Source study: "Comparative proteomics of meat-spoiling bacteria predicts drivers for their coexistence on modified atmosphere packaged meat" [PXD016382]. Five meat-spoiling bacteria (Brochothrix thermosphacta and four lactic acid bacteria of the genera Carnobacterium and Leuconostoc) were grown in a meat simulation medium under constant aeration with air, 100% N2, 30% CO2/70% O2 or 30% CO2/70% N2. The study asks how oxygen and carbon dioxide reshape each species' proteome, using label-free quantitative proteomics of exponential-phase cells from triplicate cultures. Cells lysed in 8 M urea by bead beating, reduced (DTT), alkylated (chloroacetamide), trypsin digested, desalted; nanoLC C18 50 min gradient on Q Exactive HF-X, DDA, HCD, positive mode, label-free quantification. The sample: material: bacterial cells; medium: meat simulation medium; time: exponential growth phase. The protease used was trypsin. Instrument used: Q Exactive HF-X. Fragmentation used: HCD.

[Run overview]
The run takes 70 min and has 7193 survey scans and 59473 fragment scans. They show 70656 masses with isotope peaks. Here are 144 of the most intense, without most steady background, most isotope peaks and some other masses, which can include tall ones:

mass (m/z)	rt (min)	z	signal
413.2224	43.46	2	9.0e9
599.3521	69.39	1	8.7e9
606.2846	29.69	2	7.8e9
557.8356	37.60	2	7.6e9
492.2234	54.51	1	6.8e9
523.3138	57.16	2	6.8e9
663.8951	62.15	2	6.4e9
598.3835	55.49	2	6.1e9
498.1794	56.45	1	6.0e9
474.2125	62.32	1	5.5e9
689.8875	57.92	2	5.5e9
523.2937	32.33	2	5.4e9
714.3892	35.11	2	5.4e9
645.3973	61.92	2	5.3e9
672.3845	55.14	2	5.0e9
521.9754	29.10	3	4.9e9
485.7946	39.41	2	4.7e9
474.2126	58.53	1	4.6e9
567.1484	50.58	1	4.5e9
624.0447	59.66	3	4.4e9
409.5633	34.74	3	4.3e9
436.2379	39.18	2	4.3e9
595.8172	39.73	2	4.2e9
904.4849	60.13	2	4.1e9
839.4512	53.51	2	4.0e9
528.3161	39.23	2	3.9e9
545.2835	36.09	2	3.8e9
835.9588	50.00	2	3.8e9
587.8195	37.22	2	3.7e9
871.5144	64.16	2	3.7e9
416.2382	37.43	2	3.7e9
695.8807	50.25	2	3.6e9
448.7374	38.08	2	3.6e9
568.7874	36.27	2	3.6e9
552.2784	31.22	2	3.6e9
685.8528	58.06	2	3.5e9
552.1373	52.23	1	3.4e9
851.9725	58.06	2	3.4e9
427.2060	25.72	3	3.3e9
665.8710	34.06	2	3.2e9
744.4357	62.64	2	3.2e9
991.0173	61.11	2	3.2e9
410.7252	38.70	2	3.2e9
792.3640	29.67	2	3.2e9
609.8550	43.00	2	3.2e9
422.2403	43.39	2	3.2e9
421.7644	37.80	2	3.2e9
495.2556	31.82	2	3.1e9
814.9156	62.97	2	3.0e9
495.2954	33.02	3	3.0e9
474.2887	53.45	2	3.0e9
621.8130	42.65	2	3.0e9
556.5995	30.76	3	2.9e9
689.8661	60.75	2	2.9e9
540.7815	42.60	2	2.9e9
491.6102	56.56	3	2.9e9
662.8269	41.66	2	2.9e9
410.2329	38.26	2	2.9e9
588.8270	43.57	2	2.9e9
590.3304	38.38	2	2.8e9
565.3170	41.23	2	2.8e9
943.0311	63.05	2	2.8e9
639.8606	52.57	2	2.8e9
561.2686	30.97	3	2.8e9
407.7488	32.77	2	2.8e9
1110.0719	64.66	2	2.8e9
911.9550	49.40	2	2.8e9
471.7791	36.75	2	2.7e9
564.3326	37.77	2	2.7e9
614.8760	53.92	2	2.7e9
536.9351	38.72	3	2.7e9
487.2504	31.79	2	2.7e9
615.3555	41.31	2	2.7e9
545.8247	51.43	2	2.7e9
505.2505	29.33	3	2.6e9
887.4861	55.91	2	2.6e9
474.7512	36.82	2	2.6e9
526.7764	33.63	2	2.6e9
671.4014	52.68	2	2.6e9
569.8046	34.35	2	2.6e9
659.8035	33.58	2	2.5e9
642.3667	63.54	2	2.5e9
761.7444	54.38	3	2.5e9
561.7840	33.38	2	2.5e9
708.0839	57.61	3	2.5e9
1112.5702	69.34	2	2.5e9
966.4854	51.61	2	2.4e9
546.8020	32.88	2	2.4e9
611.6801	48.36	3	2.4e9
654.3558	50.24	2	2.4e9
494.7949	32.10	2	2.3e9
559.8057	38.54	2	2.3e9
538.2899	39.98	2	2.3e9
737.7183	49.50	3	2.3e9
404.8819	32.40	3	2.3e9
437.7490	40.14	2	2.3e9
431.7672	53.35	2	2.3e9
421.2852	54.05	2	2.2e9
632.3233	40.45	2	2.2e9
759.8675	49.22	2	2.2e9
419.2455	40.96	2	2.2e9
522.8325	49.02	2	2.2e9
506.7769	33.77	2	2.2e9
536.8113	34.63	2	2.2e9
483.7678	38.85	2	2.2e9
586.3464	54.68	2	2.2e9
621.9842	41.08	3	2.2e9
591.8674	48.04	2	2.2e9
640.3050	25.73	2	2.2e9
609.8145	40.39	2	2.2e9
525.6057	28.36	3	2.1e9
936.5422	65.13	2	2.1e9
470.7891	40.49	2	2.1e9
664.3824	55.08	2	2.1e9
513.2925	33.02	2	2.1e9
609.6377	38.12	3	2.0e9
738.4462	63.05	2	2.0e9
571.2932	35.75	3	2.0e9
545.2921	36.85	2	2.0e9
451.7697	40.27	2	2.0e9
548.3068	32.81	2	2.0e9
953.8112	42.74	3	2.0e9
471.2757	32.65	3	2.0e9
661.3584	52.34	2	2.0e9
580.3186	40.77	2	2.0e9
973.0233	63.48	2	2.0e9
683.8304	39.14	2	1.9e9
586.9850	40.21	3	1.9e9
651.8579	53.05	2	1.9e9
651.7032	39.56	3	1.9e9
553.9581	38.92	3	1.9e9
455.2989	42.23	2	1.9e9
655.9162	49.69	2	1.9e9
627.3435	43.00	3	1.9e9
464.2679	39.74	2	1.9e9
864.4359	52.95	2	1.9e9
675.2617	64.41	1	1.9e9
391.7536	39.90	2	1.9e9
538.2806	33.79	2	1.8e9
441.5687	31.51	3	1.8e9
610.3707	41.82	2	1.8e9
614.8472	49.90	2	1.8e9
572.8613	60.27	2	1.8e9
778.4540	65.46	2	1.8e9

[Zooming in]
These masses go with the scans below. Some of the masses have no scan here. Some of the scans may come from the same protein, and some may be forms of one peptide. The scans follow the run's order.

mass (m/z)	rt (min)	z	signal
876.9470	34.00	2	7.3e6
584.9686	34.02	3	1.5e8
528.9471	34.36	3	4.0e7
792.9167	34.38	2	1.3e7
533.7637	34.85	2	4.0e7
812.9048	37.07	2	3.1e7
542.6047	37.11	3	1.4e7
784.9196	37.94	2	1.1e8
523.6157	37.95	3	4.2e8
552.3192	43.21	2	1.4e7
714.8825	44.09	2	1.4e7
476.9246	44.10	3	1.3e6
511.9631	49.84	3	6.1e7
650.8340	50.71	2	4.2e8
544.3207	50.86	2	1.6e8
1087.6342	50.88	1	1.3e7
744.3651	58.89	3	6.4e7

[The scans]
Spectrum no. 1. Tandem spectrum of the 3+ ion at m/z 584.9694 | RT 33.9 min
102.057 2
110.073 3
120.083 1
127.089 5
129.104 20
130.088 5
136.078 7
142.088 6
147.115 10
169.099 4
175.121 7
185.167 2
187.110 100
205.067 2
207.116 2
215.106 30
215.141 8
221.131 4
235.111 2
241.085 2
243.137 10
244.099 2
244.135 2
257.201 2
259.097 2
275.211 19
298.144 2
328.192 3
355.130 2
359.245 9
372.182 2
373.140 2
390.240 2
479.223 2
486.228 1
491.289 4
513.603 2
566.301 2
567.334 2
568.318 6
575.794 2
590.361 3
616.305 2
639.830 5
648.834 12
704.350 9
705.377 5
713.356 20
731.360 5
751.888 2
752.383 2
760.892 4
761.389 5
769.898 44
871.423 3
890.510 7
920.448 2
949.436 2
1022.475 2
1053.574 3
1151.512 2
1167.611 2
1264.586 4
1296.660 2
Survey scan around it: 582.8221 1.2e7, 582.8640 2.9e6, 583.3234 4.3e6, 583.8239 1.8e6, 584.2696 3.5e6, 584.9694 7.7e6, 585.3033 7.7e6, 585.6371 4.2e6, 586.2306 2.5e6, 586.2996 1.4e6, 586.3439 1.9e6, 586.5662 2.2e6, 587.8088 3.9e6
Leading candidate: DVLEENYGKDVTDKK
Match confidence: very high, 99%
From: Foldase protein PrsA (prsA, A0A2R7ZZU4)
Assignments: immonium E 102.06, y1-H2O 129.10, y1-NH3 130.09, immonium Y 136.08, y1 147.12, a2 187.11, b2 215.11, internal-LE-CO 215.14, internal-EE-H2O 241.09, internal-LE 243.14, y2-H2O 257.20, internal-EE 259.10, y2 275.21, b3 328.19, internal-EEN-H2O 355.13, internal-LEE 372.18, internal-EEN 373.14, y3 390.24, internal-LEEN 486.23, y4 491.29, y13³⁺ 513.60, y10-NH3²⁺ 575.79, y5 590.36, y11-H2O²⁺ 639.83, y11²⁺ 648.83, y12-H2O²⁺ 704.35, y12²⁺ 713.36, y13-H2O²⁺ 760.89, y13-NH3²⁺ 761.39, y13²⁺ 769.90, y8 890.51, y9 1053.57, y10 1167.61, y11 1296.66

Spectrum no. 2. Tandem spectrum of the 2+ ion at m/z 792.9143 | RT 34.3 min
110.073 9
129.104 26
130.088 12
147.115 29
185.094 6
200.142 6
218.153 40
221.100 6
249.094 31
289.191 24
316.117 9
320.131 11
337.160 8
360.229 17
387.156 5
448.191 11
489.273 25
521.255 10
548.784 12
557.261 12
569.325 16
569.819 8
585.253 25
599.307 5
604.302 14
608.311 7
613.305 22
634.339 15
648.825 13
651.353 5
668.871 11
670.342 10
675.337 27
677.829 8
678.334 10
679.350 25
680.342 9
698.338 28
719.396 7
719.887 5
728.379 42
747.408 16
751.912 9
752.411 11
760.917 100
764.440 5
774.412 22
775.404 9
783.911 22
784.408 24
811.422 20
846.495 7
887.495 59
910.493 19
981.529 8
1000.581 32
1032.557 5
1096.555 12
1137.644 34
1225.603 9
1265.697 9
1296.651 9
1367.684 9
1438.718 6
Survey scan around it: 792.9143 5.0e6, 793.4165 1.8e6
Leading candidate: M(ox)TAQHILVADEAAAK
Match confidence: very high, 99%
From: Foldase protein PrsA (prsA, A0A2R7ZZU4)
Assignments: immonium H 110.07, y1-H2O 129.10, y1-NH3 130.09, y1 147.12, b2-CH4SO 185.09, y2-H2O 200.14, y2 218.15, a2 221.10, b2 249.09, y3 289.19, internal-ADE 316.12, b3 320.13, y4 360.23, internal-ADEA 387.16, b4 448.19, y5 489.27, b5-CH4SO 521.26, b10²⁺ 548.78, a5 557.26, y11²⁺ 569.33, b5 585.25, y6 604.30, b11²⁺ 613.31, b6-CH4SO 634.34, b12²⁺ 648.83, y13²⁺ 668.87, a6 670.34, y7 675.34, b6 698.34, y14²⁺ 719.40, prec-CH4SO²⁺ 760.92, y8 774.41, prec-H2O²⁺ 783.91, prec-NH3²⁺ 784.41, b7 811.42, b8-CH4SO 846.50, y9 887.50, b8 910.49, b9 981.53, y10 1000.58, b10-CH4SO 1032.56, b10 1096.56, y11 1137.64, b11 1225.60, y12 1265.70, b12 1296.65, b13 1367.68, b14 1438.72

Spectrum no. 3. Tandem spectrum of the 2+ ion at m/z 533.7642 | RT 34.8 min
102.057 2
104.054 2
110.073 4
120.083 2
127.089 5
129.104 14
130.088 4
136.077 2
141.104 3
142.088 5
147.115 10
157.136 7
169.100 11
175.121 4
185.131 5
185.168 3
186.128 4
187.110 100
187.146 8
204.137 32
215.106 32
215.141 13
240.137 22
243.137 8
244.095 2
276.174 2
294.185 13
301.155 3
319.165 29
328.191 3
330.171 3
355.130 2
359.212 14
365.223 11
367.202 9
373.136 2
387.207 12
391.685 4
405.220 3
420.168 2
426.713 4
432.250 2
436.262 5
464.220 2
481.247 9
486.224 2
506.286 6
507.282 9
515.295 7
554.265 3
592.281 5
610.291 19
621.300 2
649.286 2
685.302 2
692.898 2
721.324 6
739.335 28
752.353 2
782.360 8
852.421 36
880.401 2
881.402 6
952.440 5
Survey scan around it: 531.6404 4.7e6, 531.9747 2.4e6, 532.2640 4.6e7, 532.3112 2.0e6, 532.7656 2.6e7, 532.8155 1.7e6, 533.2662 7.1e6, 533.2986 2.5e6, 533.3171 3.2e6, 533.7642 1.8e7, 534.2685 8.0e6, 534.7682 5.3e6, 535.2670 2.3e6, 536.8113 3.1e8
Compared with scan 1, this peptide measures about 686.37 Da lighter. Recurring here: scan 1's b2, b3 and y1. Shifted by that mass, divided by the ion's charge: scan 1's y8 to 204.14 (y2 here), y9 to 367.20 (y3 here), y10 to 481.25 (y4 here), y11 to 610.29 (y5 here), y13²⁺ to 426.71 (y7²⁺ here).
Leading candidate: DVLEENYGK
Match confidence: very high, 99%
From: Foldase protein PrsA (prsA, A0A2R7ZZU4)
Assignments: immonium E 102.06, y1-H2O 129.10, y1-NH3 130.09, immonium Y 136.08, y1 147.12, y2-H2O 186.13, a2 187.11, y2 204.14, b2 215.11, internal-LE-CO 215.14, internal-LE 243.14, internal-EN 244.10, b3 328.19, y3 367.20, y7²⁺ 426.71, y4-NH3 464.22, y4 481.25, internal-LEEN 486.22, y5-H2O 592.28, y5 610.29, y6-H2O 721.32, y6 739.34, y7 852.42

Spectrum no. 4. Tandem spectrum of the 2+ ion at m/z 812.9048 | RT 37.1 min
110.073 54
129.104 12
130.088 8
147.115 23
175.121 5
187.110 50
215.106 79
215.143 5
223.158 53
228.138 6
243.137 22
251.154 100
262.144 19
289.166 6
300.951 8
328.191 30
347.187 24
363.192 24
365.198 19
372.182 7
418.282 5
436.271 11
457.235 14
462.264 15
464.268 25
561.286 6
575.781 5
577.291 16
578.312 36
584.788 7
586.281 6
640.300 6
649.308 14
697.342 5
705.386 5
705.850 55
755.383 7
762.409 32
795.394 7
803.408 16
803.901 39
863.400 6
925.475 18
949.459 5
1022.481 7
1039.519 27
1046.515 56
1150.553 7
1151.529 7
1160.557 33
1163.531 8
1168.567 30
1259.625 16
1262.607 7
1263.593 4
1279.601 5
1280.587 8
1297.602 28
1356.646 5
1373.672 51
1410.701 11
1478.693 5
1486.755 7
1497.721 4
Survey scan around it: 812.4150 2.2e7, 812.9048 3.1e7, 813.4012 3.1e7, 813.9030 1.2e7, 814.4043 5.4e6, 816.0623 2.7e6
Against scan 1, the neutral mass is about 128.09 Da lighter. Recurring here: scan 1's b2, b3 and y1. Moved by the same mass: that scan's y3 to 262.14 (y2 here), y4 to 363.19 (y3 here), y5 to 462.26 (y4 here), y8 to 762.41 (y7 here), y9 to 925.48 (y8 here).
Leading candidate: DVLEENYGKDVTDK
Match confidence: high, 90%
From: Foldase protein PrsA (prsA, A0A2R7ZZU4)
Assignments: y1-H2O 129.10, y1-NH3 130.09, y1 147.12, a2 187.11, b2 215.11, internal-LE-CO 215.14, internal-LE 243.14, y2 262.14, b3 328.19, y3 363.19, internal-LEE 372.18, b4 457.24, y4 462.26, y10-H2O²⁺ 575.78, y5 577.29, y10²⁺ 584.79, b5 586.28, y11-H2O²⁺ 640.30, y11²⁺ 649.31, y12-NH3²⁺ 697.34, y6 705.39, y12²⁺ 705.85, y13²⁺ 755.38, y7 762.41, prec-H2O²⁺ 803.90, y8 925.48, y9 1039.52, y10-H2O 1150.55, y10-NH3 1151.53, b10 1163.53, y10 1168.57, b11 1262.61, y11-H2O 1279.60, y11-NH3 1280.59, y11 1297.60, y12 1410.70, b13 1478.69
Looks chimeric with: HLNVNPSNSSWVNR, 2+, precursor 812.42. Ions: y1 175.12, b2 251.15, y2 289.17, b3 365.20, b4 464.27, b5 578.31, y8 949.46, y9 1046.52, y10 1160.56, y11 1259.63, y12 1373.67, y13 1486.76

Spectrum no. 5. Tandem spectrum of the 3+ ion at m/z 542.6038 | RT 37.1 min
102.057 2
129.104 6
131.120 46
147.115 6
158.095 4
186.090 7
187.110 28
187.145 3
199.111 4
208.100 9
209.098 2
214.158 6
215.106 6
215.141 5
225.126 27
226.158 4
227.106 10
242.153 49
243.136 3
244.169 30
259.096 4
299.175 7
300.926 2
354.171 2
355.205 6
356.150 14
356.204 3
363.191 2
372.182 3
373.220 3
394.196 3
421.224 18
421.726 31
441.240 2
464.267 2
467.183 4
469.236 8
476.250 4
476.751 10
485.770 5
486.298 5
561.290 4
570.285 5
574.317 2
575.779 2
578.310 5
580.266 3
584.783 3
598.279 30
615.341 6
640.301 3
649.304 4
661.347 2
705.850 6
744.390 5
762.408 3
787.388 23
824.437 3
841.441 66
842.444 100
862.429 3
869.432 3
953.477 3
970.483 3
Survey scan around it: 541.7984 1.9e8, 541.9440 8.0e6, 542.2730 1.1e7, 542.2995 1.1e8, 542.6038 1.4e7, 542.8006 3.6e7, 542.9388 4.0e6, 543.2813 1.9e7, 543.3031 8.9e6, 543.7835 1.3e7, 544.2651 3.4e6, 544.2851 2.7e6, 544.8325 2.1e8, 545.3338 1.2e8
Leading candidate: DVLEENYGKDVTDK at M+1
Match confidence: high, 85%
From: Foldase protein PrsA (prsA, A0A2R7ZZU4)
Assignments: immonium E 102.06, y1-H2O 129.10, y1 147.12, a2 187.11, b2 215.11, y3 363.19, y10-H2O²⁺ 575.78, y10²⁺ 584.78, y11-H2O²⁺ 640.30, y11²⁺ 649.30, y12²⁺ 705.85, y7-H2O 744.39, y7 762.41

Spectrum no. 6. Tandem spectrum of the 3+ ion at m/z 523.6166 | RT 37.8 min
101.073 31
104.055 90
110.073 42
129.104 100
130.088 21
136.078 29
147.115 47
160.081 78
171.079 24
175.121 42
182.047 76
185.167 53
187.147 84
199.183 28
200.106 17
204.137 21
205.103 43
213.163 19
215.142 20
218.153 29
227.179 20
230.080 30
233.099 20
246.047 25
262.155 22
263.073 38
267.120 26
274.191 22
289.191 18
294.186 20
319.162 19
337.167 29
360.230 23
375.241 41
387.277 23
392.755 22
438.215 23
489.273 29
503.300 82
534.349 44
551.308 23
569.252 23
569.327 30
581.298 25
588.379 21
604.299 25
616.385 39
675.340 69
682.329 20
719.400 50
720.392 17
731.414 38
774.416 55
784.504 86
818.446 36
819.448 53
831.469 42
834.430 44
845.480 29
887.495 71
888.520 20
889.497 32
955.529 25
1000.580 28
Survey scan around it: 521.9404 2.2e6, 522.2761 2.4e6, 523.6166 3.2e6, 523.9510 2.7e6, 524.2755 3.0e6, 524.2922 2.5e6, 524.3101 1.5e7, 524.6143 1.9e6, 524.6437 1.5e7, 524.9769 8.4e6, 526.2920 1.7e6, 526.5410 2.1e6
Compared with scan 2, the neutral mass is about 15.99 Da lighter. Shared peaks include scan 2's y5, y6, y7, y8, y9, y10, y11²⁺ and y14²⁺.
Leading candidate: MTAQHILVADEAAAK
Match confidence: very high, 99%
From: Foldase protein PrsA (prsA, A0A2R7ZZU4)
Assignments: immonium Q 101.07, immonium M 104.06, immonium H 110.07, y1-H2O 129.10, y1-NH3 130.09, y1 147.12, a2 205.10, y2 218.15, b2 233.10, y3 289.19, internal-AQH 337.17, y4 360.23, internal-TAQH 438.22, y5 489.27, y11²⁺ 569.33, y6 604.30, y7 675.34, y14²⁺ 719.40, y8 774.42, y9 887.50, y10 1000.58
Looks chimeric with: IKQIAQASDIQLSR, 3+, precursor 524.31. Ions: y1 175.12, y2 262.16, y3 375.24, y4 503.30, y5 616.39, y6 731.41, y7 818.45, b9 955.53

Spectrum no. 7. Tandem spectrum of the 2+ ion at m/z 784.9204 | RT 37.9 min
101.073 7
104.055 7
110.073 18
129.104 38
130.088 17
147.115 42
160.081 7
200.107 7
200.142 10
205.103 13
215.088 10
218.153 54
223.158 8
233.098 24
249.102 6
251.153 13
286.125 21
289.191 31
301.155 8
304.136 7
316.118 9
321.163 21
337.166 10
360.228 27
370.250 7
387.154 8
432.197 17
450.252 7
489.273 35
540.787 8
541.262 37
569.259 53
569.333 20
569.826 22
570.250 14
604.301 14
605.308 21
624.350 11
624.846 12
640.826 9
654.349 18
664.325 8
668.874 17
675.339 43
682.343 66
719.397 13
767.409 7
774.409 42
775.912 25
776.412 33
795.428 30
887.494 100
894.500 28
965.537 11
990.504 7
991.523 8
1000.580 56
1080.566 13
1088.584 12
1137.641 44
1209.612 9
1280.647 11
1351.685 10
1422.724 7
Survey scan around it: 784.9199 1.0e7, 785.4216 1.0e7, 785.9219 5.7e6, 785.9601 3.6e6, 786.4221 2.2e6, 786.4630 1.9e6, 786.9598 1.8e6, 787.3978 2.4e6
The same neutral mass as scan 6, in a different charge state and at about the same time. The peaks in common include that scan's y4, y5, y6, y7, y8, y9, y10 and y14²⁺.
Leading candidate: MTAQHILVADEAAAK
Match confidence: very high, 99%
From: Foldase protein PrsA (prsA, A0A2R7ZZU4)
Assignments: immonium Q 101.07, immonium M 104.06, immonium H 110.07, y1-H2O 129.10, y1-NH3 130.09, y1 147.12, internal-AQ 200.11, y2-H2O 200.14, a2 205.10, b2-H2O 215.09, y2 218.15, internal-HI-CO 223.16, b2 233.10, internal-HI 251.15, b3-H2O 286.13, y3 289.19, internal-TAQ 301.16, b3 304.14, internal-ADE 316.12, internal-AQH 337.17, y4 360.23, internal-ADEA 387.15, b4 432.20, internal-AQHI 450.25, y5 489.27, b10²⁺ 540.79, a5 541.26, b5 569.26, y6 604.30, b11²⁺ 605.31, y12-H2O²⁺ 624.35, y12-NH3²⁺ 624.85, b12²⁺ 640.83, a6 654.35, b6-H2O 664.33, y13²⁺ 668.87, y7 675.34, b6 682.34, y14²⁺ 719.40, y8 774.41, prec-H2O²⁺ 775.91, prec-NH3²⁺ 776.41, b7 795.43, y9 887.49, b8 894.50, b9 965.54, y10 1000.58, b10 1080.57, y11 1137.64, b11 1209.61, b12 1280.65, b13 1351.69, b14 1422.72

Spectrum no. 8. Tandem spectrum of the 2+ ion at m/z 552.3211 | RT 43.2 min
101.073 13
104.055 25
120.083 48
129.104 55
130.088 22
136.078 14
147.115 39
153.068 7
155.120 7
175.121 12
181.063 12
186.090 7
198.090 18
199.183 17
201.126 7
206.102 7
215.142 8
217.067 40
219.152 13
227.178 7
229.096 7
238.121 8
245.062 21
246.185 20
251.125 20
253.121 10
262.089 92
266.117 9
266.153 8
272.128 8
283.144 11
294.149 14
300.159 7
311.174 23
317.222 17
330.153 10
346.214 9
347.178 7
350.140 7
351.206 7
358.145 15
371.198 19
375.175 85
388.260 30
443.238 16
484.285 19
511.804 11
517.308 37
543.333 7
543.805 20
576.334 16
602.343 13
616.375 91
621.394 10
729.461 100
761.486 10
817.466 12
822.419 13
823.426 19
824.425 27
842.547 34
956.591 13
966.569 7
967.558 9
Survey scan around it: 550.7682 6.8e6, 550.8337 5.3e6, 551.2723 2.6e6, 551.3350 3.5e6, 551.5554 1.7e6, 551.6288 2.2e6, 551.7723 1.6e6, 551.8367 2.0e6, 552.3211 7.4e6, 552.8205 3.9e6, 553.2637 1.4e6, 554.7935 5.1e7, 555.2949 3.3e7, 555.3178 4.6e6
Leading candidate: M(ox)NLLVEAAVK
Match confidence: high, 90%
From: Foldase protein PrsA (prsA, A0A2R7ZZU4)
Assignments: immonium M 104.06, y1-H2O 129.10, y1-NH3 130.09, y1 147.12, b2-CH4SO 198.09, internal-LL-CO 199.18, internal-LL 227.18, b2-NH3 245.06, y2 246.19, b2 262.09, internal-EAA 272.13, internal-VEA 300.16, b3-CH4SO 311.17, y3 317.22, a3 347.18, b3-NH3 358.15, internal-VEAA 371.20, b3 375.18, y4 388.26, y5 517.31, prec-NH3²⁺ 543.81, y6 616.38, y7 729.46, y8 842.55, y9 956.59

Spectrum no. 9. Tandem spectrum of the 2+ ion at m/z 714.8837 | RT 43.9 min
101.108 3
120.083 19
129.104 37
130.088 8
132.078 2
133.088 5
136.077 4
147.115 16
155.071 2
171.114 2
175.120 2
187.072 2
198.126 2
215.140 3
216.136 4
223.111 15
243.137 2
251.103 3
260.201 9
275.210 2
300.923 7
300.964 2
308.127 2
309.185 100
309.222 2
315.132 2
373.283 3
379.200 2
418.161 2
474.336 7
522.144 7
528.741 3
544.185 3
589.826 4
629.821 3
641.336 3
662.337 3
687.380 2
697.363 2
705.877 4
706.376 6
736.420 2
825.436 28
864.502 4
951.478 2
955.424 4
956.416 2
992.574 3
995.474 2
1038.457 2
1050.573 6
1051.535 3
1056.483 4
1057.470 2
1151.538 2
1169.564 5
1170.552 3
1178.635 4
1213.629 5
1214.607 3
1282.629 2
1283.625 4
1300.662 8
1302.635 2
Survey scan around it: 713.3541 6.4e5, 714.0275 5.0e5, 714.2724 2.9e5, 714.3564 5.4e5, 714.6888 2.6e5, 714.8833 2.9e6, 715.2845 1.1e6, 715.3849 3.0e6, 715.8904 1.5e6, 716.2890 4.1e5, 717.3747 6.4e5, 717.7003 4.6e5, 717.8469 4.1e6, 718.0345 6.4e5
Leading candidate: KSYGEQFDTLLK
Match confidence: very high, 99%
From: Foldase protein PrsA (prsA, A0A2R7ZZU4)
Assignments: a1 101.11, immonium F 120.08, y1-H2O 129.10, y1-NH3 130.09, immonium Y 136.08, y1 147.12, b2-H2O 198.13, b2 216.14, y2 260.20, internal-SYG 308.13, internal-GEQ 315.13, y3 373.28, b3 379.20, y4 474.34, b9²⁺ 528.74, prec-H2O²⁺ 705.88, prec-NH3²⁺ 706.38, y6 736.42, y7 864.50, b8 955.42, b9-H2O 1038.46, y9 1050.57, b9 1056.48, b10-H2O 1151.54, b10 1169.56, y10 1213.63, b11 1282.63, y11-NH3 1283.63, y11 1300.66

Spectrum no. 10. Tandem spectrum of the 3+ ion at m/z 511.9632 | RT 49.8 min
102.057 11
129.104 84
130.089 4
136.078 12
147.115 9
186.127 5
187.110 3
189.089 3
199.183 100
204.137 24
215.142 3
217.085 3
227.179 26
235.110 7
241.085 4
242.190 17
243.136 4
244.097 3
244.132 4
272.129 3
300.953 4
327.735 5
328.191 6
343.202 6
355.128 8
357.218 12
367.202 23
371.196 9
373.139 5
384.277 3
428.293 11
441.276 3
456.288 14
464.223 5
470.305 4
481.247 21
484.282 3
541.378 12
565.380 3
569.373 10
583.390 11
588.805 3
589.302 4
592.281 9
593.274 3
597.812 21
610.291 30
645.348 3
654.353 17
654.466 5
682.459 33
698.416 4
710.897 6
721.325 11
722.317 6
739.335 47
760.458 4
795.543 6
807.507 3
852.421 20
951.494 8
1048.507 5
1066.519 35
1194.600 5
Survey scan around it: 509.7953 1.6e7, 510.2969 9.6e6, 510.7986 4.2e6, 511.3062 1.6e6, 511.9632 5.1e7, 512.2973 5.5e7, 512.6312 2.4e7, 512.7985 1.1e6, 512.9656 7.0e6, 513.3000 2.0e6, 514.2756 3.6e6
Against scan 3, this peptide measures about 467.35 Da heavier. The peaks in common include scan 3's y1, y2, y3, y4, y5, y6 and y7. Shifted by that mass: that scan's b2 to 682.46 (b6 here), b3 to 795.54 (b7 here).
Leading candidate: LILKDVLEENYGK
Match confidence: very high, 99%
From: Foldase protein PrsA (prsA, A0A2R7ZZU4)
Assignments: immonium E 102.06, y1-H2O 129.10, y1-NH3 130.09, immonium Y 136.08, y1 147.12, y2-H2O 186.13, y2-NH3 187.11, a2 199.18, y2 204.14, internal-LE-CO 215.14, b2 227.18, internal-LK 242.19, internal-LE 243.14, internal-EN 244.10, internal-KD 244.13, internal-DVL 328.19, internal-KDV 343.20, internal-EEN-H2O 355.13, internal-LKD 357.22, y3 367.20, internal-EEN 373.14, internal-LKDV 456.29, y4-NH3 464.22, internal-ILKD 470.31, y4 481.25, b5-H2O 565.38, b5 583.39, y10-H2O²⁺ 588.81, y10-NH3²⁺ 589.30, y5-H2O 592.28, y10²⁺ 597.81, y5 610.29, y11-H2O²⁺ 645.35, y11²⁺ 654.35, a6 654.47, b6 682.46, y12²⁺ 710.90, y6-H2O 721.33, y6 739.34, b7 795.54, y7 852.42, y8 951.49, y9-H2O 1048.51, y9 1066.52

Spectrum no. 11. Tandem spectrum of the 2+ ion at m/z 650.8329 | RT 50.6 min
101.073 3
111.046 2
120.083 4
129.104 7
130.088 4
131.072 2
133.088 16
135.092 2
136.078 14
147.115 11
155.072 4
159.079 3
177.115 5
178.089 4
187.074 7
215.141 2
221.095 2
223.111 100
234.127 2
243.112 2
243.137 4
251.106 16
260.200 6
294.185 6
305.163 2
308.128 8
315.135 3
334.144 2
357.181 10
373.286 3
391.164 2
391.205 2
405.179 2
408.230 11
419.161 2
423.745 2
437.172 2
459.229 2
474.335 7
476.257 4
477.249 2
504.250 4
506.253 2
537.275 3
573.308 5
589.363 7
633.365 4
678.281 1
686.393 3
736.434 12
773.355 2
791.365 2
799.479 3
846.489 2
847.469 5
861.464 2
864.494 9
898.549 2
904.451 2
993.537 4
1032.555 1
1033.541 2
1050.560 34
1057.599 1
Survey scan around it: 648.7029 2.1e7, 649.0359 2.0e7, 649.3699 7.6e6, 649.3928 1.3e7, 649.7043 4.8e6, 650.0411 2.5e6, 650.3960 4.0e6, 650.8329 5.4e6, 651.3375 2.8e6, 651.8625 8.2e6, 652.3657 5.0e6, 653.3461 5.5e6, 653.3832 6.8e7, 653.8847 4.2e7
Compared with scan 9, this peptide measures about 128.10 Da lighter. Recurring here: scan 9's y1, y2, y3, y4, y6, y7 and y9. Shifted by that mass: scan 9's b3 to 251.11 (b2 here).
Leading candidate: SYGEQFDTLLK
Match confidence: very high, 99%
From: Foldase protein PrsA (prsA, A0A2R7ZZU4)
Assignments: immonium Q 101.07, immonium F 120.08, y1-H2O 129.10, y1-NH3 130.09, immonium Y 136.08, y1 147.12, internal-GE-CO 159.08, internal-GE 187.07, internal-TL 215.14, internal-YG 221.10, a2 223.11, b2 251.11, y2 260.20, b3 308.13, internal-GEQ 315.14, y3 373.29, internal-QFD 391.16, internal-EQF 405.18, b4-H2O 419.16, y7-H2O²⁺ 423.75, b4 437.17, y4 474.34, y5 589.36, y6 736.43, y7-H2O 846.49, y7-NH3 847.47, y7 864.49, y8 993.54, y9-H2O 1032.56, y9-NH3 1033.54, y9 1050.56

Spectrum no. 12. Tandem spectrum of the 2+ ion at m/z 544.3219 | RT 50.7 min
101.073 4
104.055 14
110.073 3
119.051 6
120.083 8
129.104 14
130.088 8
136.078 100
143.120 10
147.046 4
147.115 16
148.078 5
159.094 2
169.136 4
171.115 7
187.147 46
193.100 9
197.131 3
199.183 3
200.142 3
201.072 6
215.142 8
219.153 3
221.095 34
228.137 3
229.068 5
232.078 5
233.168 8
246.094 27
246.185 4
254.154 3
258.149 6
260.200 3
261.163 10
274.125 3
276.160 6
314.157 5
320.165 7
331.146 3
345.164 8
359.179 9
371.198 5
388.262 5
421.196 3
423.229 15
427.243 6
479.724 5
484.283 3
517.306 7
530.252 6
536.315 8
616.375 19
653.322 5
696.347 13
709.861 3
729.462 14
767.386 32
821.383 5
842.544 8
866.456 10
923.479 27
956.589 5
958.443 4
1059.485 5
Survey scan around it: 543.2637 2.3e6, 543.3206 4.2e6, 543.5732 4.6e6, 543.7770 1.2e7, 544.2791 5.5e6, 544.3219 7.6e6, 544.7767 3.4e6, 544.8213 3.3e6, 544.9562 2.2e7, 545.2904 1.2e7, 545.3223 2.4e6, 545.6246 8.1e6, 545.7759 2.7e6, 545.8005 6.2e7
Relative to scan 8, this peptide measures about 16.00 Da lighter. Recurring here: scan 8's y1, y2, y4, y5, y6, y7, y8 and y9. Shifted by that mass: that scan's b2 to 246.09, b3 to 359.18.
Leading candidate: MNLLVEAAVK
Match confidence: very high, 99%
From: Foldase protein PrsA (prsA, A0A2R7ZZU4)
Assignments: immonium M 104.06, y1-H2O 129.10, y1-NH3 130.09, y1 147.12, b2-NH3 229.07, b2 246.09, y2 246.19, b3 359.18, internal-VEAA 371.20, y4 388.26, y5 517.31, y6 616.38, y7 729.46, y8 842.54, y9 956.59

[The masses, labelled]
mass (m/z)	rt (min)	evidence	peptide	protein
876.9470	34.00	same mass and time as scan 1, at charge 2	DVLEENYGKDVTDKK	prsA
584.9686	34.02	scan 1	DVLEENYGKDVTDKK	prsA
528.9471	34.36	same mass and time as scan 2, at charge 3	M(ox)TAQHILVADEAAAK	prsA
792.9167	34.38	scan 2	M(ox)TAQHILVADEAAAK	prsA
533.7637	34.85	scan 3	DVLEENYGK	prsA
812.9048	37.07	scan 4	DVLEENYGKDVTDK	prsA
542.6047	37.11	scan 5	DVLEENYGKDVTDK at M+1	prsA
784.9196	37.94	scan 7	MTAQHILVADEAAAK	prsA
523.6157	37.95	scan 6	MTAQHILVADEAAAK	prsA
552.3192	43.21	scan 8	M(ox)NLLVEAAVK	prsA
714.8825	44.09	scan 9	KSYGEQFDTLLK	prsA
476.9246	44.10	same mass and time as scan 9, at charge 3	KSYGEQFDTLLK	prsA
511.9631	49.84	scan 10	LILKDVLEENYGK	prsA
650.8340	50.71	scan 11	SYGEQFDTLLK	prsA
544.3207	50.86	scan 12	MNLLVEAAVK	prsA
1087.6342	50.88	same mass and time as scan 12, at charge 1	MNLLVEAAVK	prsA
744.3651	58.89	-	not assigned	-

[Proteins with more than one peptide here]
- Scans 1, 2, 3, 4, 5, 6, 7, 8, 9, 10, 11 and 12: 8 peptides of Foldase protein PrsA (prsA, A0A2R7ZZU4). These scans cover residues 54-72, 82-93, 108-117 and 138-152 of its 307 residues.